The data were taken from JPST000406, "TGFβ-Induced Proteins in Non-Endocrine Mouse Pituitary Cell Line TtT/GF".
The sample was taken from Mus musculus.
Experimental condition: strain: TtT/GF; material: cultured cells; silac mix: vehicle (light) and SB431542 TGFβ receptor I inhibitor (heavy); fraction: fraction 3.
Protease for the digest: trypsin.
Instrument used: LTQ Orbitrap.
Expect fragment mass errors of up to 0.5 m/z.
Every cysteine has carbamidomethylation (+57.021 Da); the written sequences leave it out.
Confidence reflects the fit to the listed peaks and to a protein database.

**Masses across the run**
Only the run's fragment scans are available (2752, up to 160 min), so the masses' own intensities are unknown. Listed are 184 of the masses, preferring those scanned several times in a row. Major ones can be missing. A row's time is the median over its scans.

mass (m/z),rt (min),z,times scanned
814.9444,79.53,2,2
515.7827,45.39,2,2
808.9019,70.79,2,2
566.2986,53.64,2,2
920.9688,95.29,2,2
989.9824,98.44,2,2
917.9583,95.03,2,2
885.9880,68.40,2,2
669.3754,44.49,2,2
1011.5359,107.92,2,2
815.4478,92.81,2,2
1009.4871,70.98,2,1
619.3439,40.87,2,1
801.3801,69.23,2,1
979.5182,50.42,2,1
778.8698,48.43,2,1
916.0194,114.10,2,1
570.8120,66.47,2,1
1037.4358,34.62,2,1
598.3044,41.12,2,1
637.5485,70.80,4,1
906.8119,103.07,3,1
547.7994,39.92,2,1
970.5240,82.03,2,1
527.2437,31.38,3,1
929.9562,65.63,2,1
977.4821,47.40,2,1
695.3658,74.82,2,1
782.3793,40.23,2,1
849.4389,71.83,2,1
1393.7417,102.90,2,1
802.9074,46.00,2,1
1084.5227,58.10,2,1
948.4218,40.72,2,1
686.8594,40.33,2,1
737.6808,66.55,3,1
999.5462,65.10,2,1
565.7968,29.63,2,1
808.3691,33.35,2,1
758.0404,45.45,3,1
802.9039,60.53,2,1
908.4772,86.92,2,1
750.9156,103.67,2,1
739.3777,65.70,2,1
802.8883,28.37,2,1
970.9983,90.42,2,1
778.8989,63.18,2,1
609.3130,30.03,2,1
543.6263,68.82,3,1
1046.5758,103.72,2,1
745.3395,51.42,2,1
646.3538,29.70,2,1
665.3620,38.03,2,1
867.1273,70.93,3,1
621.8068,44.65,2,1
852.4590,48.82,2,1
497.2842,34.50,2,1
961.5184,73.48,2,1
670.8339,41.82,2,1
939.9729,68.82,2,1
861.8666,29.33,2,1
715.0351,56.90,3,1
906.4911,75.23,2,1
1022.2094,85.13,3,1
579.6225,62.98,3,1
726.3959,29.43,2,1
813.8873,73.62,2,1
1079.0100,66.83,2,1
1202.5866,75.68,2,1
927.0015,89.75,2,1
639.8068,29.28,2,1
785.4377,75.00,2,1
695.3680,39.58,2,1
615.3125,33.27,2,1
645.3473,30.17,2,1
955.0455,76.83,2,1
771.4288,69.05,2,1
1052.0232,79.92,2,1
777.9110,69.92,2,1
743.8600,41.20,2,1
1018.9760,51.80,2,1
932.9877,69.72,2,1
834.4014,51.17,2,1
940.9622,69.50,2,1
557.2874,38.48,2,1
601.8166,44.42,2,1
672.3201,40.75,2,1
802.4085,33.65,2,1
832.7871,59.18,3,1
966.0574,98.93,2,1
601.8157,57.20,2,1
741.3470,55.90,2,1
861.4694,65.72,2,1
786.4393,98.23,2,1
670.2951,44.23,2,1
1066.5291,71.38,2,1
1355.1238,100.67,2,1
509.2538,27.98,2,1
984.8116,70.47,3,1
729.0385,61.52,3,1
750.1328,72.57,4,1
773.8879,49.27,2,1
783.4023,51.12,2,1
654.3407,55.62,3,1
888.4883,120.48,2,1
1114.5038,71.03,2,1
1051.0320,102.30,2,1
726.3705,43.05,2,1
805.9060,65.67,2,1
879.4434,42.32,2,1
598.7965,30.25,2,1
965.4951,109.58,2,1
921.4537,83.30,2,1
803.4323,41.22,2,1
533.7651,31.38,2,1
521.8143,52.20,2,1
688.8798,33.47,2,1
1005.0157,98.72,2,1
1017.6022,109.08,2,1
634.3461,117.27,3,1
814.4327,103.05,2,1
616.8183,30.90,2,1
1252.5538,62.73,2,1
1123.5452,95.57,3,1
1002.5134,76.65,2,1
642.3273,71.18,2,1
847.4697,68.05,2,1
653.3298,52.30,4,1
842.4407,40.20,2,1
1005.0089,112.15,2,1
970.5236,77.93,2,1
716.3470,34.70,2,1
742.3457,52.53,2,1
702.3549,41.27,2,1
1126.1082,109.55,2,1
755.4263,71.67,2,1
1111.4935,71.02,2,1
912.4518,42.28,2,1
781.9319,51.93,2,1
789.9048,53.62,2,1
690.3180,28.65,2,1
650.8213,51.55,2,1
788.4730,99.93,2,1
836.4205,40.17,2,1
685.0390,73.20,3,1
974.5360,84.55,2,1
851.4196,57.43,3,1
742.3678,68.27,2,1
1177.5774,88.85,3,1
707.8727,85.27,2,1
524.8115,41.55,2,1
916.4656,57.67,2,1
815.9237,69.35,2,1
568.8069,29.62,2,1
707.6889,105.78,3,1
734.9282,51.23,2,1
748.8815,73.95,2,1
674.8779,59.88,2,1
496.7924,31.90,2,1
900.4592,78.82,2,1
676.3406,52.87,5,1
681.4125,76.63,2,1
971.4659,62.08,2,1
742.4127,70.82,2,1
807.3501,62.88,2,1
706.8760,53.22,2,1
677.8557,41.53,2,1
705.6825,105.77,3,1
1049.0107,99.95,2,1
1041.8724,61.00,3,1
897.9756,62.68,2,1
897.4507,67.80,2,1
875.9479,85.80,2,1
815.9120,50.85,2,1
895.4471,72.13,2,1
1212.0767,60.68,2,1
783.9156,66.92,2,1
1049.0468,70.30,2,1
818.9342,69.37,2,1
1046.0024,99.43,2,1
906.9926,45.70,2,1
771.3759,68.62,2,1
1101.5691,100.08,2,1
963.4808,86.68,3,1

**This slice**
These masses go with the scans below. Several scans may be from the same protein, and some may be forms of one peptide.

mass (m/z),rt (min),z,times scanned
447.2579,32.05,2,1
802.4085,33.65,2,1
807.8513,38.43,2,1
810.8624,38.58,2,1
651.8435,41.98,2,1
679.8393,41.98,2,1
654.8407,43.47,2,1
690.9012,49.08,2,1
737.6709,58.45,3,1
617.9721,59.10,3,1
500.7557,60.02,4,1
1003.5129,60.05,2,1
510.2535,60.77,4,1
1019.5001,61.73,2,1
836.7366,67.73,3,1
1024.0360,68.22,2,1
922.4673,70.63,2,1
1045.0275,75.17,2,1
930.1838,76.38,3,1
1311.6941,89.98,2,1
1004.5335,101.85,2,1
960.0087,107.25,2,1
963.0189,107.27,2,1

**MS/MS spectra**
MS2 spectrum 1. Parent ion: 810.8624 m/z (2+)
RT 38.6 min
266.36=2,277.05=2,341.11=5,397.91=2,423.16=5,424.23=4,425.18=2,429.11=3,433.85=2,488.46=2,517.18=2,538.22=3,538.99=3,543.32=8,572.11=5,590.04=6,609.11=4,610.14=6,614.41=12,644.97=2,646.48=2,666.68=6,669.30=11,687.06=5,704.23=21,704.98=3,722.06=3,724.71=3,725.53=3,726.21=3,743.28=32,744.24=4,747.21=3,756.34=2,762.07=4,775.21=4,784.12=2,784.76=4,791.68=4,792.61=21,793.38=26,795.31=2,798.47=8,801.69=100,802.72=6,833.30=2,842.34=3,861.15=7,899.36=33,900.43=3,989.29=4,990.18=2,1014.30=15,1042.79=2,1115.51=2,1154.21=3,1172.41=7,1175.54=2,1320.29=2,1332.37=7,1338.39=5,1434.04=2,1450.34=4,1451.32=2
Suggested sequence: QCCGTDGVEANYIK[+6.0201]
Confidence in the match: 0.99
Source protein: Splicing factor 3B subunit 1 (Sf3b1, Q99NB9)
Peak labels:
429.11 → y3+
543.32 → y4+
590.04 → b5-NH3+
614.41 → y5+
666.68 → y12++
704.23 → b6-H2O+
704.98 → b6-NH3+
722.06 → b6+
726.21 → y6-NH3+
743.28 → y6+
744.24 → y6+ iso1
762.07 → b7-NH3+
801.69 → precursor-H2O++
842.34 → y7+
861.15 → b8-NH3+
899.36 → y8+
900.43 → y8+ iso1
989.29 → b9-H2O+
1014.30 → y9+
1172.41 → y11+
1332.37 → y12+
1338.39 → b12-NH3+
1450.34 → b13-H2O+

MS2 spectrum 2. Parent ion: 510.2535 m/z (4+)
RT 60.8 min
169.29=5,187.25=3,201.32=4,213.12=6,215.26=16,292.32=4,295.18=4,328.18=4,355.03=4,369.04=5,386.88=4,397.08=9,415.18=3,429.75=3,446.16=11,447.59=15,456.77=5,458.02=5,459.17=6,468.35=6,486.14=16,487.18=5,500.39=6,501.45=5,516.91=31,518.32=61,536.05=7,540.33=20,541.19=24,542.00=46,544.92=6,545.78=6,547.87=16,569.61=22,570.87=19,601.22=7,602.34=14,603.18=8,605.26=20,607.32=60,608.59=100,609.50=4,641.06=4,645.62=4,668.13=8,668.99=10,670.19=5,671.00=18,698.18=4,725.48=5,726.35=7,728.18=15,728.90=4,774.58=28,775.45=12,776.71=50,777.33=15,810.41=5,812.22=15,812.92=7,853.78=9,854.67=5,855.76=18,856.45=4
Suggested sequence: VDISAPDMDVHGPDWHLK[+6.0201]
Confidence in the match: 0.99
Source protein: AHNAK nucleoprotein (Ahnak, E9Q616)
Peak labels:
215.26 → b2+
328.18 → b3+
397.08 → b4-H2O+
415.18 → b4+
447.59 → y11+++
486.14 → b5+ or y12+++
518.32 → y13+++
542.00 → y14+++
547.87 → y9++
605.26 → y10++
608.59 → y16+++
671.00 → y11++
725.48 → b14++
728.18 → y12++
776.71 → y13++
855.76 → y15++

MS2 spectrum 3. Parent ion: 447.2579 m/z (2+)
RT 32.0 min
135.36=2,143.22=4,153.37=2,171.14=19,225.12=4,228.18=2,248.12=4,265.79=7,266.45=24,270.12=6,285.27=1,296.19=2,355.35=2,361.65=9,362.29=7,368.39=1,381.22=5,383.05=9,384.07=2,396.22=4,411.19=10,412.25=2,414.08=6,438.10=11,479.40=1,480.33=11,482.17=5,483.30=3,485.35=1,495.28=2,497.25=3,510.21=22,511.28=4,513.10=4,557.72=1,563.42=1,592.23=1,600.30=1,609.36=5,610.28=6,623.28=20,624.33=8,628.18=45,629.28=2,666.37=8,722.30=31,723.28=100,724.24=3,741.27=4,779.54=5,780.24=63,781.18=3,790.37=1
Suggested sequence: LGGGEVDLK[+6.0201]
Confidence in the match: 0.99
Source protein: AHNAK nucleoprotein (Ahnak, E9Q616)
Peak labels:
143.22 → a2+
171.14 → b2+
228.18 → b3+
248.12 → y2-H2O+
266.45 → y2+
362.29 → y7++
381.22 → y3+
396.22 → b5-H2O+
414.08 → b5+
438.10 → precursor-H2O++
480.33 → y4+
513.10 → b6+
609.36 → y5+
610.28 → b7-H2O+
628.18 → b7+
629.28 → b7+ iso1
666.37 → y6+
723.28 → y7+
724.24 → y7+ iso1
741.27 → b8+
780.24 → y8+
781.18 → y8+ iso1

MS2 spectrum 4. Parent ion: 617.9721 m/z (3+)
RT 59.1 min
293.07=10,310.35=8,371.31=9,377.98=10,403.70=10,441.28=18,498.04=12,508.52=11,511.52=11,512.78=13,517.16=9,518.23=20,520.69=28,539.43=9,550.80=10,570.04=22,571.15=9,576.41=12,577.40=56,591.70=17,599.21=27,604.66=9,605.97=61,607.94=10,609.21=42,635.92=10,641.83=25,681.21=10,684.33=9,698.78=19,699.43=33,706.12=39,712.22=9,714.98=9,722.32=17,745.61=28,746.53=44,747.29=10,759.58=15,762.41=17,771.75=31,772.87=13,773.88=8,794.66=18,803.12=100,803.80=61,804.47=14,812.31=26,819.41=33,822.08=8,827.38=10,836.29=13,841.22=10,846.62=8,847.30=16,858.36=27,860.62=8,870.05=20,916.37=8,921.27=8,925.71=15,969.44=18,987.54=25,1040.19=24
Suggested sequence: YVHPLTEEAIEEMER[+6.0201]
Confidence in the match: 0.99
Source protein: Ferrochelatase, mitochondrial (Fech, P22315)
Peak labels:
293.07 → y2-NH3+
310.35 → y2+
441.28 → y3+
520.69 → b9++
570.04 → y4+
577.40 → b10++
641.83 → b11++
681.21 → y5-H2O+
699.43 → y5+
706.12 → b12++
771.75 → b13++
812.31 → y6+
969.44 → b8+

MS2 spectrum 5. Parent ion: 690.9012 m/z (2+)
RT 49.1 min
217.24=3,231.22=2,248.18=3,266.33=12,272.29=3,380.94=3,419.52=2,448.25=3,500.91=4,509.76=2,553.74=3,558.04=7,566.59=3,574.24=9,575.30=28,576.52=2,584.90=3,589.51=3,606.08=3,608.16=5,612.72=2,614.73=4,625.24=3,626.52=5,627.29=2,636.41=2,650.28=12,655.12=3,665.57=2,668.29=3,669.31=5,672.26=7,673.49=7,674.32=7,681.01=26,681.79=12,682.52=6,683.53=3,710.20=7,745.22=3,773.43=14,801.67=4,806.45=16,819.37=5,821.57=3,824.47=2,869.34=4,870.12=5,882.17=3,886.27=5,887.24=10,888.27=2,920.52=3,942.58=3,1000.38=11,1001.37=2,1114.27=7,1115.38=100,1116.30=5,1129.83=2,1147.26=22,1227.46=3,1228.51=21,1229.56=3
Suggested sequence: AR[+6.0201]PEDVVNLDLK[+6.0201]
Confidence in the match: 0.99
Source protein: Beta-parvin (Parvb, Q9ES46)
Peak labels:
266.33 → y2+
380.94 → y3+
558.04 → b5-NH3+
574.24 → y10++
575.30 → b5+
608.16 → y5+
674.32 → b6+
773.43 → b7+
806.45 → y7+
869.34 → b8-H2O+
887.24 → b8+
888.27 → b8+ iso1
1000.38 → b9+
1001.37 → b9+ iso1
1115.38 → b10+
1116.30 → b10+ iso1
1147.26 → y10+
1228.51 → b11+
1229.56 → b11+ iso1

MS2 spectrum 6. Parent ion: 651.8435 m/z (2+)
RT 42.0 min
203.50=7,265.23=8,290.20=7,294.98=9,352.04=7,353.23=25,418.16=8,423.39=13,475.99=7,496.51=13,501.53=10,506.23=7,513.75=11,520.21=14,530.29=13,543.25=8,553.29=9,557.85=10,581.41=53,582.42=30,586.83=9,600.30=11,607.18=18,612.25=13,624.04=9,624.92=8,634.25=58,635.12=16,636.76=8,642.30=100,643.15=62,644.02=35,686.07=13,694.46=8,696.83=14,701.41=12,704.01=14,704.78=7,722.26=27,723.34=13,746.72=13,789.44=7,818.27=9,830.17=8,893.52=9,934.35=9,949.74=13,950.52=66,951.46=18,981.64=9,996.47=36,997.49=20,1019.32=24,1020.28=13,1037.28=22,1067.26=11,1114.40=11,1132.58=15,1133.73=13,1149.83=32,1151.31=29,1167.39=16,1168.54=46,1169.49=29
Suggested sequence: K[+6.0201]GDWNDIDSIK[+6.0201]
Confidence in the match: 0.99
Source protein: Polypeptide N-acetylgalactosaminyltransferase 2 (Galnt2, Q6PB93)
Peak labels:
290.20 → b3-NH3+
353.23 → y3+
418.16 → b7++
581.41 → y5+
607.18 → b5+
722.26 → b6+
723.34 → b6+ iso1
818.27 → b7-NH3+
950.52 → b8+
951.46 → b8+ iso1
996.47 → y8+
997.49 → y8+ iso1
1019.32 → b9-H2O+
1020.28 → b9-H2O+ iso1
1037.28 → b9+
1132.58 → b10-H2O+
1133.73 → b10-H2O+ iso1
1168.54 → y10+
1169.49 → y10+ iso1

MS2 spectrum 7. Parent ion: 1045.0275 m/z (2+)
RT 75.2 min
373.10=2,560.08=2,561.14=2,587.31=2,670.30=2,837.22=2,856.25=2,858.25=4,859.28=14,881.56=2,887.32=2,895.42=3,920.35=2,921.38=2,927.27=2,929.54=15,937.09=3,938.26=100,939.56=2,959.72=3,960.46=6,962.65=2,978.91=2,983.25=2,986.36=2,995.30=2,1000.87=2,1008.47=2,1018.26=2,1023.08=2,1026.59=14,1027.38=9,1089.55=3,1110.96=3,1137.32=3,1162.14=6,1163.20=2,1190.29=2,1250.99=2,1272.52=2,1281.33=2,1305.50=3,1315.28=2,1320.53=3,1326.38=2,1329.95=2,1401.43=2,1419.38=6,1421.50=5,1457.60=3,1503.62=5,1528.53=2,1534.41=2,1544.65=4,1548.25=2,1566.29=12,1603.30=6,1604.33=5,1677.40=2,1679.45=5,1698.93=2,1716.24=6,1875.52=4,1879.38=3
Suggested sequence: NVPVLFNDTETNLAGMYGK[+6.0201]
Confidence in the match: 0.99
Source protein: Golgin subfamily A member 5 (Golga5, Q9QYE6)
Peak labels:
373.10 → y3+
670.30 → b6+
859.28 → y8+
929.54 → y17-H2O++
938.26 → y17++
960.46 → y9+
983.25 → b9-NH3+
1190.29 → y11+
1305.50 → y12+
1326.38 → b12-H2O+
1401.43 → y13-H2O+
1419.38 → y13+
1457.60 → b13+
1528.53 → b14+
1566.29 → y14+
1679.45 → y15+

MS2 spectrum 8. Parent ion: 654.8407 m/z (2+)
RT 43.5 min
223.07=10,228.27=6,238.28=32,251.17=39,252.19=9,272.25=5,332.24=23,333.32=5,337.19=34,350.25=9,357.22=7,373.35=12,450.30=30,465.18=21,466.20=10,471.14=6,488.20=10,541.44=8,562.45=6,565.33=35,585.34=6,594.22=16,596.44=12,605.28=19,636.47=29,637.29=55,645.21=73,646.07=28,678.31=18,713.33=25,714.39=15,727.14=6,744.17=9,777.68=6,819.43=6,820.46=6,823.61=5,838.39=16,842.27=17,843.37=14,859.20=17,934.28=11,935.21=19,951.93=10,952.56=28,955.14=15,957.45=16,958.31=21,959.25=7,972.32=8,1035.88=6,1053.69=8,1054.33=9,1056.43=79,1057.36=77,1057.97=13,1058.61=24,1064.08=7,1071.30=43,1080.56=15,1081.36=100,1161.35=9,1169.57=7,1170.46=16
Suggested sequence: VQENCIDLVGR[+6.0201]
Confidence in the match: 0.99
Source protein: Splicing factor 3B subunit 1 (Sf3b1, Q99NB9)
Peak labels:
228.27 → b2+
238.28 → y2+
337.19 → y3+
357.22 → b3+
450.30 → y4+
471.14 → b4+
541.44 → y9++
565.33 → y5+
605.28 → y10++
678.31 → y6+
727.14 → b6-NH3+
744.17 → b6+
820.46 → y7-H2O+
838.39 → y7+
842.27 → b7-NH3+
859.20 → b7+
952.56 → y8+
972.32 → b8+
1054.33 → b9-NH3+
1071.30 → b9+
1081.36 → y9+

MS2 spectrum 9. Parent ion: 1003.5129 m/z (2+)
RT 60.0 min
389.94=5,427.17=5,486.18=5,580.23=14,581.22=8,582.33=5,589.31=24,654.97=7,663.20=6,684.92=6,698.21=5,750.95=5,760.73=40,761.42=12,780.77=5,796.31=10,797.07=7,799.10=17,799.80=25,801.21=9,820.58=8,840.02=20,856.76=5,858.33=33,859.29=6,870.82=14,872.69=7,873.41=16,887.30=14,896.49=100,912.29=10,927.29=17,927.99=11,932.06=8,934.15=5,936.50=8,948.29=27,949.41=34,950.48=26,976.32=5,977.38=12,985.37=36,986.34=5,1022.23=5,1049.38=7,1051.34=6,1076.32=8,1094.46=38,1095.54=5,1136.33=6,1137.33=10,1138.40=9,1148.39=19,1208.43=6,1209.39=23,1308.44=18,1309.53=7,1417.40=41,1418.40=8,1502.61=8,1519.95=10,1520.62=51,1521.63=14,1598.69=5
Suggested sequence: VDISAPDVDVHGPDWHLK[+6.0201]
Confidence in the match: 0.99
Source protein: AHNAK nucleoprotein (Ahnak, E9Q616)
Peak labels:
486.18 → b5+
589.31 → y4+
654.97 → y11++
698.21 → b7+
760.73 → y13++
796.31 → y14++
801.21 → y6+
840.02 → y15++
858.33 → y7+
859.29 → y7+ iso1
870.82 → b16++
887.30 → y16-H2O++
896.49 → y16++
912.29 → b9+
927.29 → b17++
977.38 → y8-H2O+
1076.32 → y9-H2O+
1094.46 → y9+
1095.54 → y9+ iso1
1148.39 → b11+
1209.39 → y10+
1308.44 → y11+
1309.53 → y11+ iso1
1417.40 → b14+
1418.40 → b14+ iso1
1502.61 → y13-H2O+
1520.62 → y13+
1521.63 → y13+ iso1

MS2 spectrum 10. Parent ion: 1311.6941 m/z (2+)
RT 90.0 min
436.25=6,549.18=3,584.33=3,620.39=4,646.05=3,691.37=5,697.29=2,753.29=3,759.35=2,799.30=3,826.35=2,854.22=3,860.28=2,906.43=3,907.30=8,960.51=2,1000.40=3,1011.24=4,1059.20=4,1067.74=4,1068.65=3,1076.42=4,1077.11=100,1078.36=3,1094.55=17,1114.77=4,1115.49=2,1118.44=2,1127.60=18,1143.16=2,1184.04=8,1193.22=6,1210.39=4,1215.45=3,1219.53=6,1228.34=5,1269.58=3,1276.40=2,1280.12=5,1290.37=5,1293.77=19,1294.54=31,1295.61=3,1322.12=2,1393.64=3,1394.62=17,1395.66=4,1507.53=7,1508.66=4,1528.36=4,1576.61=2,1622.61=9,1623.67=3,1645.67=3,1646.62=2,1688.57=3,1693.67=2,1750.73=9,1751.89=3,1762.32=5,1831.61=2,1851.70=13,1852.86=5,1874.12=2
Suggested sequence: LAALTPGFTGADISNVCNEAALIAAR[+6.0201]
Confidence in the match: 0.99
Source protein: Mitochondrial inner membrane m-AAA protease component AFG3L1 (Afg3l1, Q920A7)
Peak labels:
436.25 → y4+
620.39 → y6+
691.37 → y7+
753.29 → b8-H2O+
854.22 → b9-H2O+
1000.40 → b11+
1076.42 → y10-H2O+
1077.11 → y21++
1094.55 → y10+
1115.49 → b12+
1127.60 → y22++
1184.04 → y23++
1219.53 → y24++
1228.34 → b13+
1290.37 → y12-NH3+
1394.62 → y13+
1395.66 → y13+ iso1
1507.53 → y14+
1508.66 → y14+ iso1
1622.61 → y15+
1623.67 → y15+ iso1
1688.57 → b17+
1693.67 → y16+
1750.73 → y17+
1751.89 → y17+ iso1
1851.70 → y18+
1852.86 → y18+ iso1

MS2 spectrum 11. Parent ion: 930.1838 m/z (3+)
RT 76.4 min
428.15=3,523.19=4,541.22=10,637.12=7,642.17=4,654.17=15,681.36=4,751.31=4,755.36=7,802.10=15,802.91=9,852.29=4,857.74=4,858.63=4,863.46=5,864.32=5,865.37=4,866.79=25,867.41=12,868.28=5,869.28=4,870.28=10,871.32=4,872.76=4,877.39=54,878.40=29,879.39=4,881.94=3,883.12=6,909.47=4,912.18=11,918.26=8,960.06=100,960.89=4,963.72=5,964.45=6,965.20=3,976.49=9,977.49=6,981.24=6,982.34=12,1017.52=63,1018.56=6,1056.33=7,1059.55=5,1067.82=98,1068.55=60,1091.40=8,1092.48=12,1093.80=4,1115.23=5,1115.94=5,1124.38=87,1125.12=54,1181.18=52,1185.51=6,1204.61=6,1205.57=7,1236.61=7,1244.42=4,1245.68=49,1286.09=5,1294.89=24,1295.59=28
Suggested sequence: AQVEIITDGEEPAEMIQVLGPK[+6.0201]PALK[+6.0201]
Confidence in the match: 0.90
Source protein: Macrophage-capping protein (Capg, Q99LB4)
Peak labels:
428.15 → b4+
523.19 → b5-H2O+
541.22 → b5+
654.17 → b6+
755.36 → b7+
852.29 → b8-H2O+
866.79 → y16++
870.28 → b8+
871.32 → b8+ iso1
960.06 → y18++
1017.52 → y19++
1056.33 → b10+
1067.82 → y20++
1124.38 → y21++
1181.18 → y22++
1185.51 → b11+
1245.68 → y23++
1295.59 → y24++

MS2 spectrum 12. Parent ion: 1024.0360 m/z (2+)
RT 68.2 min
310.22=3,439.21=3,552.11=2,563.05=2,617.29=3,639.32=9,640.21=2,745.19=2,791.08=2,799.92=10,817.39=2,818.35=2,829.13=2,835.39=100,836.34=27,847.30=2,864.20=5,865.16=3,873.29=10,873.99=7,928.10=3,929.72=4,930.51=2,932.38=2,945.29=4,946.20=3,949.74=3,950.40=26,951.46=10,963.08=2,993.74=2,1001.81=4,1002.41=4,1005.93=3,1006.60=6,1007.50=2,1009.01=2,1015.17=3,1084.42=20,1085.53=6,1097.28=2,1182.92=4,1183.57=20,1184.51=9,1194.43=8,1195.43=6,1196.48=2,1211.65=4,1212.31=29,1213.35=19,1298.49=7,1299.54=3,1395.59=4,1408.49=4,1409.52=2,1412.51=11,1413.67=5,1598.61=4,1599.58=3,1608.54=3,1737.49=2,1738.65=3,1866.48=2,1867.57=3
Suggested sequence: TSIFWNDVK[+6.0201]DPVSIEER[+6.0201]
Confidence in the match: 0.99
Source protein: Eukaryotic translation initiation factor 3 subunit B (Eif3b, Q8JZQ9)
Peak labels:
310.22 → y2+
439.21 → y3+
552.11 → y4+
617.29 → b5-H2O+
639.32 → y5+
640.21 → y5+ iso1
799.92 → y13++
817.39 → y7-H2O+
835.39 → y7+
836.34 → y7+ iso1
847.30 → b7-NH3+
864.20 → b7+
865.16 → b7+ iso1
873.29 → y14++
929.72 → y15++
932.38 → y8-H2O+
945.29 → b8-H2O+
950.40 → y8+
951.46 → y8+ iso1
1084.42 → y9+
1085.53 → y9+ iso1
1097.28 → b9+
1183.57 → y10+
1184.51 → y10+ iso1
1194.43 → b10-H2O+
1212.31 → b10+
1213.35 → b10+ iso1
1298.49 → y11+
1299.54 → y11+ iso1
1395.59 → y12-NH3+
1408.49 → b12+
1409.52 → b12+ iso1
1412.51 → y12+
1413.67 → y12+ iso1
1598.61 → y13+
1599.58 → y13+ iso1
1608.54 → b14+

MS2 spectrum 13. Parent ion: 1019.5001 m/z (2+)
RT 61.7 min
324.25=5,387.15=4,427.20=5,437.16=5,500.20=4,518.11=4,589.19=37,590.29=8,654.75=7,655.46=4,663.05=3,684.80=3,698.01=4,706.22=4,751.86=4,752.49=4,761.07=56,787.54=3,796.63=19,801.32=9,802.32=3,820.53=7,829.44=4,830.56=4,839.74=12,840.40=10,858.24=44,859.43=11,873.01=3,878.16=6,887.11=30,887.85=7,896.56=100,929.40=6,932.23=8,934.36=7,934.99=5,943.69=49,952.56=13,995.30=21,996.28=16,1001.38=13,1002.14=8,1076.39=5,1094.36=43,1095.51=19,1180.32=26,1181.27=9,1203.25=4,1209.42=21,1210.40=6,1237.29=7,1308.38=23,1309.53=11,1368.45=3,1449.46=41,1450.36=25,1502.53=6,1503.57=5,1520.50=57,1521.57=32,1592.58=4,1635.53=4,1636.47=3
Suggested sequence: MDISAPDVDVHGPDWHLK[+6.0201]
Confidence in the match: 0.99
Source protein: AHNAK nucleoprotein (Ahnak, E9Q616)
Peak labels:
518.11 → b5+
589.19 → y4+
590.29 → y4+ iso1
654.75 → y11++
761.07 → y13++
796.63 → y14++
801.32 → y6+
802.32 → y6+ iso1
839.74 → y15++
858.24 → y7+
859.43 → y7+ iso1
896.56 → y16++
943.69 → b17++
995.30 → y8+
996.28 → y8+ iso1
1076.39 → y9-H2O+
1094.36 → y9+
1095.51 → y9+ iso1
1180.32 → b11+
1181.27 → b11+ iso1
1209.42 → y10+
1210.40 → y10+ iso1
1237.29 → b12+
1308.38 → y11+
1309.53 → y11+ iso1
1449.46 → b14+
1450.36 → b14+ iso1
1502.53 → y13-H2O+
1520.50 → y13+
1521.57 → y13+ iso1
1635.53 → b15+
1636.47 → b15+ iso1

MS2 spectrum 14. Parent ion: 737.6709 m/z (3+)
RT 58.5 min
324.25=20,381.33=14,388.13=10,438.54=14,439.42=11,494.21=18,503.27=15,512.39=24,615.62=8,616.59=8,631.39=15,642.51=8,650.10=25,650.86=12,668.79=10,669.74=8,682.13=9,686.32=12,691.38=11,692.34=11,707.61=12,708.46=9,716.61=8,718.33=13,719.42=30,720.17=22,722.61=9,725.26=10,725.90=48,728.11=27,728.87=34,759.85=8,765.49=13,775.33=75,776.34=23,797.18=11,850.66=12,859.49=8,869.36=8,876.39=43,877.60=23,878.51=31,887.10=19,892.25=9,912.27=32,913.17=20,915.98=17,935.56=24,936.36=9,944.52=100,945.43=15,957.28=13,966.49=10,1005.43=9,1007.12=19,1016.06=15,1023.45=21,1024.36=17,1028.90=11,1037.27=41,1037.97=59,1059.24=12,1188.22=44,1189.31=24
Suggested sequence: HWDQDDDFEFTGSHLTVR[+6.0201]
Confidence in the match: 0.99
Source protein: Lysine-specific histone demethylase 1A (Kdm1a, Q6ZQ88)
Peak labels:
388.13 → y7++
494.21 → y4+
512.39 → y9++
631.39 → y5+
682.13 → b5+
718.33 → y6+
765.49 → y13++
775.33 → y7+
776.34 → y7+ iso1
797.18 → b6+
876.39 → y8+
887.10 → y15++
912.27 → b7+
913.17 → b7+ iso1
915.98 → b15++
944.52 → y16++
957.28 → b16-H2O++
966.49 → b16++
1016.06 → b17++
1023.45 → y9+
1037.27 → y17++
1059.24 → b8+
1188.22 → b9+
1189.31 → b9+ iso1

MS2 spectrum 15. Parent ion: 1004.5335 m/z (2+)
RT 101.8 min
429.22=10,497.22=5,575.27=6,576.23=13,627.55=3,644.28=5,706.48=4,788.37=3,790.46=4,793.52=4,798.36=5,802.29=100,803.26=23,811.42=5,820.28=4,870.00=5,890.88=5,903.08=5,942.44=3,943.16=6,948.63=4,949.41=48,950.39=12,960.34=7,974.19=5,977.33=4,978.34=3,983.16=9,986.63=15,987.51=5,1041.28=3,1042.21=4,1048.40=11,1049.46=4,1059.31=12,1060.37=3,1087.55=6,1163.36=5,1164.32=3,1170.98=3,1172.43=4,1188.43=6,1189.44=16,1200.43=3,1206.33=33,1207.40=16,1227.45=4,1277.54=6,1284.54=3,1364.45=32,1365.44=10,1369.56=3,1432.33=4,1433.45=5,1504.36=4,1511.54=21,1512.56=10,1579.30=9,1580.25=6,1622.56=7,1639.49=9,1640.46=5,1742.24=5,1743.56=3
Suggested sequence: IGVVQFSNDVFPEFYLK[+6.0201]
Confidence in the match: 0.99
Source protein: Collagen alpha-3(VI) chain (Col6a3, E9PWQ3)
Peak labels:
429.22 → y3+
497.22 → b5+
576.23 → y4+
644.28 → b6+
802.29 → y6+
803.26 → y6+ iso1
820.28 → y13++
870.00 → y14++
942.44 → b9-H2O+
943.16 → b9-NH3+
949.41 → y7+
950.39 → y7+ iso1
960.34 → b9+
1041.28 → b10-H2O+
1042.21 → b10-NH3+
1048.40 → y8+
1049.46 → y8+ iso1
1059.31 → b10+
1060.37 → b10+ iso1
1163.36 → y9+
1164.32 → y9+ iso1
1188.43 → b11-H2O+
1189.44 → b11-NH3+
1206.33 → b11+
1207.40 → b11+ iso1
1277.54 → y10+
1364.45 → y11+
1365.44 → y11+ iso1
1511.54 → y12+
1512.56 → y12+ iso1
1622.56 → y13-NH3+
1639.49 → y13+
1640.46 → y13+ iso1

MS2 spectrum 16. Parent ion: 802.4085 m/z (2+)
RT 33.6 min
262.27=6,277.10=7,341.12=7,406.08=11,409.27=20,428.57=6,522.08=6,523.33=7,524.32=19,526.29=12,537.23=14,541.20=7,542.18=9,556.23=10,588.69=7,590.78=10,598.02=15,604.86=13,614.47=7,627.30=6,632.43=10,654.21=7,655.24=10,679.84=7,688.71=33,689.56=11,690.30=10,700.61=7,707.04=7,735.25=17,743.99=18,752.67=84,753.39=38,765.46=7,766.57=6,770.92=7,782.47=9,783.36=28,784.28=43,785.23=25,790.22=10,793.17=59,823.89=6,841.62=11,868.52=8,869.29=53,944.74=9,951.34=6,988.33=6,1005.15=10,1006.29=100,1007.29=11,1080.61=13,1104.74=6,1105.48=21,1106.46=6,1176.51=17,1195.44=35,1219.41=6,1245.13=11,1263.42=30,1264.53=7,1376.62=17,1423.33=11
Suggested sequence: VQISAVHSEEDIDR[+6.0201]
Confidence in the match: 0.99
Source protein: 2-amino-3-ketobutyrate coenzyme A ligase, mitochondrial (Gcat, O88986)
Peak labels:
341.12 → b3+
409.27 → y3+
524.32 → y4+
588.69 → y10++
632.43 → y11++
679.84 → y12-H2O++
688.71 → y12++
735.25 → b7+
743.99 → y13-H2O++
752.67 → y13++
765.46 → y6-NH3+
782.47 → y6+
793.17 → precursor-H2O++
869.29 → y7+
951.34 → b9+
988.33 → y8-H2O+
1006.29 → y8+
1007.29 → y8+ iso1
1080.61 → b10+
1105.48 → y9+
1106.46 → y9+ iso1
1176.51 → y10+
1195.44 → b11+
1263.42 → y11+
1264.53 → y11+ iso1
1376.62 → y12+

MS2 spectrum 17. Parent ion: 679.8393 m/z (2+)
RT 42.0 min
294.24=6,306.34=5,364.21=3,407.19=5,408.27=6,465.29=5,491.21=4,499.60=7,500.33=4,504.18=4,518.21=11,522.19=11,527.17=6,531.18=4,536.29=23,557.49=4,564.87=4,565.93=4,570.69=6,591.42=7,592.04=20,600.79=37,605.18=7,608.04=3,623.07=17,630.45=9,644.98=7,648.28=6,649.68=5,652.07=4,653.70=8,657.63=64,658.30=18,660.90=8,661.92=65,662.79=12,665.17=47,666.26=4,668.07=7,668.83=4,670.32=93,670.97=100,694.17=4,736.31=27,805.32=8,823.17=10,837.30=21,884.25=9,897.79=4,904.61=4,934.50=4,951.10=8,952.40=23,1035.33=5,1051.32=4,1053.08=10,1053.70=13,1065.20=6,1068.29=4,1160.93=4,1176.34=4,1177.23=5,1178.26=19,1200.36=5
Suggested sequence: SAFTDTAEQNIR[+6.0201]
Confidence in the match: 0.99
Source protein: Sorting nexin-7 (Snx7, Q9CY18)
Peak labels:
294.24 → y2+
407.19 → b4+
408.27 → y3+
504.18 → b5-H2O+
518.21 → y4-H2O+ or y9-H2O++
522.19 → b5+
527.17 → y9++
536.29 → y4+
600.79 → y10++
605.18 → b6-H2O+
623.07 → b6+
648.28 → y5-NH3+
665.17 → y5+
670.97 → precursor-H2O++
694.17 → b7+
736.31 → y6+
805.32 → b8-H2O+
823.17 → b8+
837.30 → y7+
952.40 → y8+
1035.33 → y9-H2O+
1053.08 → y9+
1065.20 → b10+
1178.26 → b11+
1200.36 → y10+

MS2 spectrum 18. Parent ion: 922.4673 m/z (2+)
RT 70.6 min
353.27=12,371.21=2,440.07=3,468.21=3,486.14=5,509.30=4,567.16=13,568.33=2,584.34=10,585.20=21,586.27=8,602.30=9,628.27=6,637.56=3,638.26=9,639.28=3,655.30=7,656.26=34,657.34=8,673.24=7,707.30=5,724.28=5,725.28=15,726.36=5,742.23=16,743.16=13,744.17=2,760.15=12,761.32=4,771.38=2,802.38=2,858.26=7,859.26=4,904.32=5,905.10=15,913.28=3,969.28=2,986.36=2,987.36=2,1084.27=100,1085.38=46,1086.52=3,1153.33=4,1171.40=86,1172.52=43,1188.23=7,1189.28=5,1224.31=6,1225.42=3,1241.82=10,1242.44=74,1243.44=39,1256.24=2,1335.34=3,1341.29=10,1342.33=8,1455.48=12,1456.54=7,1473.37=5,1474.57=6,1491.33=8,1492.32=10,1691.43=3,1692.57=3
Suggested sequence: GPSFNVASPESDFGVSLK[+6.0201]
Confidence in the match: 0.99
Source protein: AHNAK nucleoprotein (Ahnak, E9Q616)
Peak labels:
353.27 → y3+
486.14 → b5-NH3+
509.30 → y5+
585.20 → b6-NH3+
602.30 → b6+
638.26 → y6-H2O+
655.30 → b7-H2O+
656.26 → y6+
657.34 → y6+ iso1
673.24 → b7+
742.23 → b8-H2O+
760.15 → b8+
761.32 → b8+ iso1
771.38 → y7+
858.26 → y8+
859.26 → y8+ iso1
913.28 → precursor-H2O++
986.36 → b10+
987.36 → y9+
1084.27 → y10+
1085.38 → y10+ iso1
1153.33 → y11-H2O+
1171.40 → y11+
1172.52 → y11+ iso1
1188.23 → b12+
1189.28 → b12+ iso1
1224.31 → y12-H2O+
1242.44 → y12+
1243.44 → y12+ iso1
1335.34 → b13+
1341.29 → y13+
1342.33 → y13+ iso1
1455.48 → y14+
1456.54 → y14+ iso1
1473.37 → b15-H2O+
1474.57 → b15-NH3+
1491.33 → b15+
1691.43 → b17+
1692.57 → b17+ iso1

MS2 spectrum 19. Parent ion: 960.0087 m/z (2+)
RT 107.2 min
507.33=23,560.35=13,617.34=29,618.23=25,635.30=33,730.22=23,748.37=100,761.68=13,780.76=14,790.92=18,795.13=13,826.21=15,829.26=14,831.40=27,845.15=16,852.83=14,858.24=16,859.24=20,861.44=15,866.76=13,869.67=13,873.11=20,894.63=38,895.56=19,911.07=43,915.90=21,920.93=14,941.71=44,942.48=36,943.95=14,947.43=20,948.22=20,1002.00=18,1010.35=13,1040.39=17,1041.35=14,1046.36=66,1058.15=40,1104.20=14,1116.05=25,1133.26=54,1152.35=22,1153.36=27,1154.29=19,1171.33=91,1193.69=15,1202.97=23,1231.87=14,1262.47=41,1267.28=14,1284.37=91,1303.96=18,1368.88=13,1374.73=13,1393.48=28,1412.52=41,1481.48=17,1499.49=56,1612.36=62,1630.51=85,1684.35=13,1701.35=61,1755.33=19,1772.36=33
Suggested sequence: ALDLLMESNAIIQSMAAK
Confidence in the match: 0.99
Source protein: 2-amino-3-ketobutyrate coenzyme A ligase, mitochondrial (Gcat, O88986)
Peak labels:
635.30 → y6+
730.22 → y7-H2O+
748.37 → y7+
845.15 → a8+
861.44 → y8+
873.11 → b8+
1040.39 → b10-H2O+
1041.35 → b10-H2O+ iso1
1046.36 → y10+
1058.15 → b10+
1133.26 → y11+
1153.36 → b11-H2O+
1154.29 → b11-H2O+ iso1
1171.33 → b11+
1262.47 → y12+
1284.37 → b12+
1393.48 → y13+
1412.52 → b13+
1481.48 → b14-H2O+
1499.49 → b14+
1630.51 → b15+

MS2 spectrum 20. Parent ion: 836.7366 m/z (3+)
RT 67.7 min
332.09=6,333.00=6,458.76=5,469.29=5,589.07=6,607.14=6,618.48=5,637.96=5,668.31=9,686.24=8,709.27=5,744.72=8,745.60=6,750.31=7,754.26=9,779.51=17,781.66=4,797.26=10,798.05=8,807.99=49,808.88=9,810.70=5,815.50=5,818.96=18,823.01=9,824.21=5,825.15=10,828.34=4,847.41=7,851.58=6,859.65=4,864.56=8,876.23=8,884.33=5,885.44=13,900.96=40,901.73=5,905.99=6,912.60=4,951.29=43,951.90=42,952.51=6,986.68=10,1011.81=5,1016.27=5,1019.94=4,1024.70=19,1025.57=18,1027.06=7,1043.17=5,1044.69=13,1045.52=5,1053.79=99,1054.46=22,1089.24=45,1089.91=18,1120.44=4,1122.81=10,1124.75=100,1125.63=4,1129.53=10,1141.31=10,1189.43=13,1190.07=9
Suggested sequence: MEAAGFTVSGADHPICPVMLGDAR[+6.0201]
Confidence in the match: 0.99
Source protein: 2-amino-3-ketobutyrate coenzyme A ligase, mitochondrial (Gcat, O88986)
Peak labels:
637.96 → b13++
668.31 → y6+
779.51 → y14++ or a8+
807.99 → y15++
823.01 → b16++
851.58 → y16++
864.56 → y8+
900.96 → y17++
951.90 → y18++
986.68 → b19++
1024.70 → y9+
1043.17 → b20++
1044.69 → y20-H2O++
1053.79 → y20++
1089.24 → y21++
1124.75 → y22++
1189.43 → y23++

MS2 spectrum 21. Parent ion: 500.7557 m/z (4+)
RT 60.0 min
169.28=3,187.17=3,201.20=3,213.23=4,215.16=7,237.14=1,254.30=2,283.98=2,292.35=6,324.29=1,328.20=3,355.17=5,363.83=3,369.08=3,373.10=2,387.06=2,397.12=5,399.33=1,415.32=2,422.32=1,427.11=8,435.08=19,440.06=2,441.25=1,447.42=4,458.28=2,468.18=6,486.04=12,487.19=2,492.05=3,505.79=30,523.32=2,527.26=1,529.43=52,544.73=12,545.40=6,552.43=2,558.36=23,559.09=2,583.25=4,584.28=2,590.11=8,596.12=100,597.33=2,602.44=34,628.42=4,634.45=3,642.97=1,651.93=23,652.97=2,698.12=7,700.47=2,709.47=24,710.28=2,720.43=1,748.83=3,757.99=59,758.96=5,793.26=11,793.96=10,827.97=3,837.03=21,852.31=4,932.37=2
Against scan 9, this peptide measures about 6.02 Da lighter. Shared peaks include that scan's b5+. Shifted by that mass, divided by the ion's charge: scan 9's y7+ to 852.31, y13++ to 757.99, y15++ to 837.03.
Suggested sequence: VDISAPDVDVHGPDWHLK
Confidence in the match: 0.99
Source protein: AHNAK nucleoprotein (Ahnak, E9Q616)
Peak labels:
328.20 → b3+
427.11 → y7++
435.08 → y11+++
468.18 → b5-H2O+
486.04 → b5+
487.19 → b5+ iso1
505.79 → y13+++ or b10++
529.43 → y14+++
544.73 → y9++
558.36 → y15+++
596.12 → y16+++
602.44 → y10++
651.93 → y11++ or b13++
709.47 → y12++ or b14++
757.99 → y13++
793.26 → y14++ or b15-H2O++
837.03 → y15++
852.31 → y7+

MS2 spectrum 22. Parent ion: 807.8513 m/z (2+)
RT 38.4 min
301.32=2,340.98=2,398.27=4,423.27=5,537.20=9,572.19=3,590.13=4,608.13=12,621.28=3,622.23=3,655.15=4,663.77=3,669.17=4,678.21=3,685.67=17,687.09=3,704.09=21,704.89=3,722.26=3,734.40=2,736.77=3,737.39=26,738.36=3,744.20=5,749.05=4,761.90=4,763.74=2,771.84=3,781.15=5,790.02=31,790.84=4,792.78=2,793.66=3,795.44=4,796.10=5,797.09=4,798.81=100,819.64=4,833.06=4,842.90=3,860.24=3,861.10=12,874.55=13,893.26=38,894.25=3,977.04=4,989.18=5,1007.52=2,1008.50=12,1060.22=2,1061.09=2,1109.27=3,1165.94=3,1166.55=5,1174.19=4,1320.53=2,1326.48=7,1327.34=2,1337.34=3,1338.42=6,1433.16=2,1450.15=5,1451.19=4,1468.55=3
Relative to scan 1, the neutral mass is about 6.02 Da lighter. Recurring here: scan 1's b6+. Moved by the same mass: that scan's y3+ to 423.27, y4+ to 537.20, y5+ to 608.13, y6+ to 737.39, y8+ to 893.26.
Suggested sequence: QCCGTDGVEANYIK
Confidence in the match: 0.99
Source protein: Splicing factor 3B subunit 1 (Sf3b1, Q99NB9)
Peak labels:
423.27 → y3+
537.20 → y4+
590.13 → b5-NH3+
608.13 → y5+
663.77 → y12++
704.09 → b6-H2O+
722.26 → b6+
737.39 → y6+
738.36 → y6+ iso1
798.81 → precursor-H2O++
860.24 → b8-H2O+
861.10 → b8-NH3+
893.26 → y8+
894.25 → y8+ iso1
989.18 → b9-H2O+
1008.50 → y9+
1060.22 → b10-H2O+
1166.55 → y11+
1326.48 → y12+
1327.34 → y12+ iso1
1337.34 → b12-H2O+
1338.42 → b12-NH3+

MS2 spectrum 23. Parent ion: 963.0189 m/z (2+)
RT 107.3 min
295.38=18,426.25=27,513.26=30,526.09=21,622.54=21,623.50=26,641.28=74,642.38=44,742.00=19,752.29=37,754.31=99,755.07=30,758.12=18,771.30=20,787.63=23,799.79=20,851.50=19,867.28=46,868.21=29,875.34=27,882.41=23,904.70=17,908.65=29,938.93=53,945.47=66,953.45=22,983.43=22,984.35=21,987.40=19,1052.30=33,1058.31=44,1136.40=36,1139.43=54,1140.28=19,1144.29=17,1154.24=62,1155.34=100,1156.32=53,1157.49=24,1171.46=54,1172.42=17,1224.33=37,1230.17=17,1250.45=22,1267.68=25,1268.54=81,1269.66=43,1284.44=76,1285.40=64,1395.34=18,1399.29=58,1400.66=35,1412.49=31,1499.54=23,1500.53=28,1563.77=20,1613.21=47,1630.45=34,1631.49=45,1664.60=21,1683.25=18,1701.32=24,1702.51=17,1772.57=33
Relative to scan 19, the neutral mass is about 6.02 Da heavier. The peaks in common include scan 19's b10+, b11+, b12+, b13+, b14+ and b15+. Shifted by that mass: that scan's y6+ to 641.28, y7+ to 754.31, y8+ to 867.28, y10+ to 1052.30, y11+ to 1139.43.
Suggested sequence: ALDLLMESNAIIQSMAAK[+6.0201]
Confidence in the match: 0.99
Source protein: 2-amino-3-ketobutyrate coenzyme A ligase, mitochondrial (Gcat, O88986)
Peak labels:
426.25 → y4+
513.26 → y5+
526.09 → b5+
641.28 → y6+
754.31 → y7+
758.12 → a7+
867.28 → y8+
868.21 → y8+ iso1
987.40 → b9+
1052.30 → y10+
1058.31 → b10+
1139.43 → y11+
1140.28 → y11+ iso1
1171.46 → b11+
1172.42 → b11+ iso1
1250.45 → y12-H2O+
1268.54 → y12+
1269.66 → y12+ iso1
1284.44 → b12+
1285.40 → b12+ iso1
1399.29 → y13+
1412.49 → b13+
1499.54 → b14+
1630.45 → b15+
1772.57 → b17+

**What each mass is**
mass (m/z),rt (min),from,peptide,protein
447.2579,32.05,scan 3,LGGGEVDLK[+6.0201],Ahnak
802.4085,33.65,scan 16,VQISAVHSEEDIDR[+6.0201],Gcat
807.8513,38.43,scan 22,QCCGTDGVEANYIK,Sf3b1
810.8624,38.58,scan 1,QCCGTDGVEANYIK[+6.0201],Sf3b1
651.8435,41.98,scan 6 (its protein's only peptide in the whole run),K[+6.0201]GDWNDIDSIK[+6.0201],Galnt2 (rests on one peptide)
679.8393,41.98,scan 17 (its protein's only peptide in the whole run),SAFTDTAEQNIR[+6.0201],Snx7 (rests on one peptide)
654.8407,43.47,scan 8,VQENCIDLVGR[+6.0201],Sf3b1
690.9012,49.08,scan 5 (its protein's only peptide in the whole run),AR[+6.0201]PEDVVNLDLK[+6.0201],Parvb (rests on one peptide)
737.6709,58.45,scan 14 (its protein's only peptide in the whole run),HWDQDDDFEFTGSHLTVR[+6.0201],Kdm1a (rests on one peptide)
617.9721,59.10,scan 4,YVHPLTEEAIEEMER[+6.0201],Fech
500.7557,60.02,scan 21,VDISAPDVDVHGPDWHLK,Ahnak
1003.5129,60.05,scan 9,VDISAPDVDVHGPDWHLK[+6.0201],Ahnak
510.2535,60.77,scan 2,VDISAPDMDVHGPDWHLK[+6.0201],Ahnak
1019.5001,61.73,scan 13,MDISAPDVDVHGPDWHLK[+6.0201],Ahnak
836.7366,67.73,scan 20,MEAAGFTVSGADHPICPVMLGDAR[+6.0201],Gcat
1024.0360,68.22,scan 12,TSIFWNDVK[+6.0201]DPVSIEER[+6.0201],Eif3b
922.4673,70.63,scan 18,GPSFNVASPESDFGVSLK[+6.0201],Ahnak
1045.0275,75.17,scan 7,NVPVLFNDTETNLAGMYGK[+6.0201],Golga5
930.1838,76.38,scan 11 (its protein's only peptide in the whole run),AQVEIITDGEEPAEMIQVLGPK[+6.0201]PALK[+6.0201],Capg (rests on one peptide)
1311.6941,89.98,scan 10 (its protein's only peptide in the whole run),LAALTPGFTGADISNVCNEAALIAAR[+6.0201],Afg3l1 (rests on one peptide)
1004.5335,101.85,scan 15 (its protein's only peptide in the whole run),IGVVQFSNDVFPEFYLK[+6.0201],Col6a3 (rests on one peptide)
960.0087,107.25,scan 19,ALDLLMESNAIIQSMAAK,Gcat
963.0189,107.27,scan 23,ALDLLMESNAIIQSMAAK[+6.0201],Gcat

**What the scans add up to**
- Scans 1, 8 and 22: 2 peptides of Splicing factor 3B subunit 1 (Sf3b1, Q99NB9). These scans cover residues 794-807 and 1031-1041 of its 1304 residues.
- Scans 2, 3, 9, 13, 18 and 21: 5 peptides of AHNAK nucleoprotein (Ahnak, E9Q616). These scans cover residues 3948-3965, 4076-4093, 4412-4429, 4715-4723 and 5318-5335 of its 5656 residues.
- Scans 16, 19, 20 and 23: 3 peptides of 2-amino-3-ketobutyrate coenzyme A ligase, mitochondrial (Gcat, O88986). These scans cover residues 306-323, 331-354 and 387-400 of its 416 residues.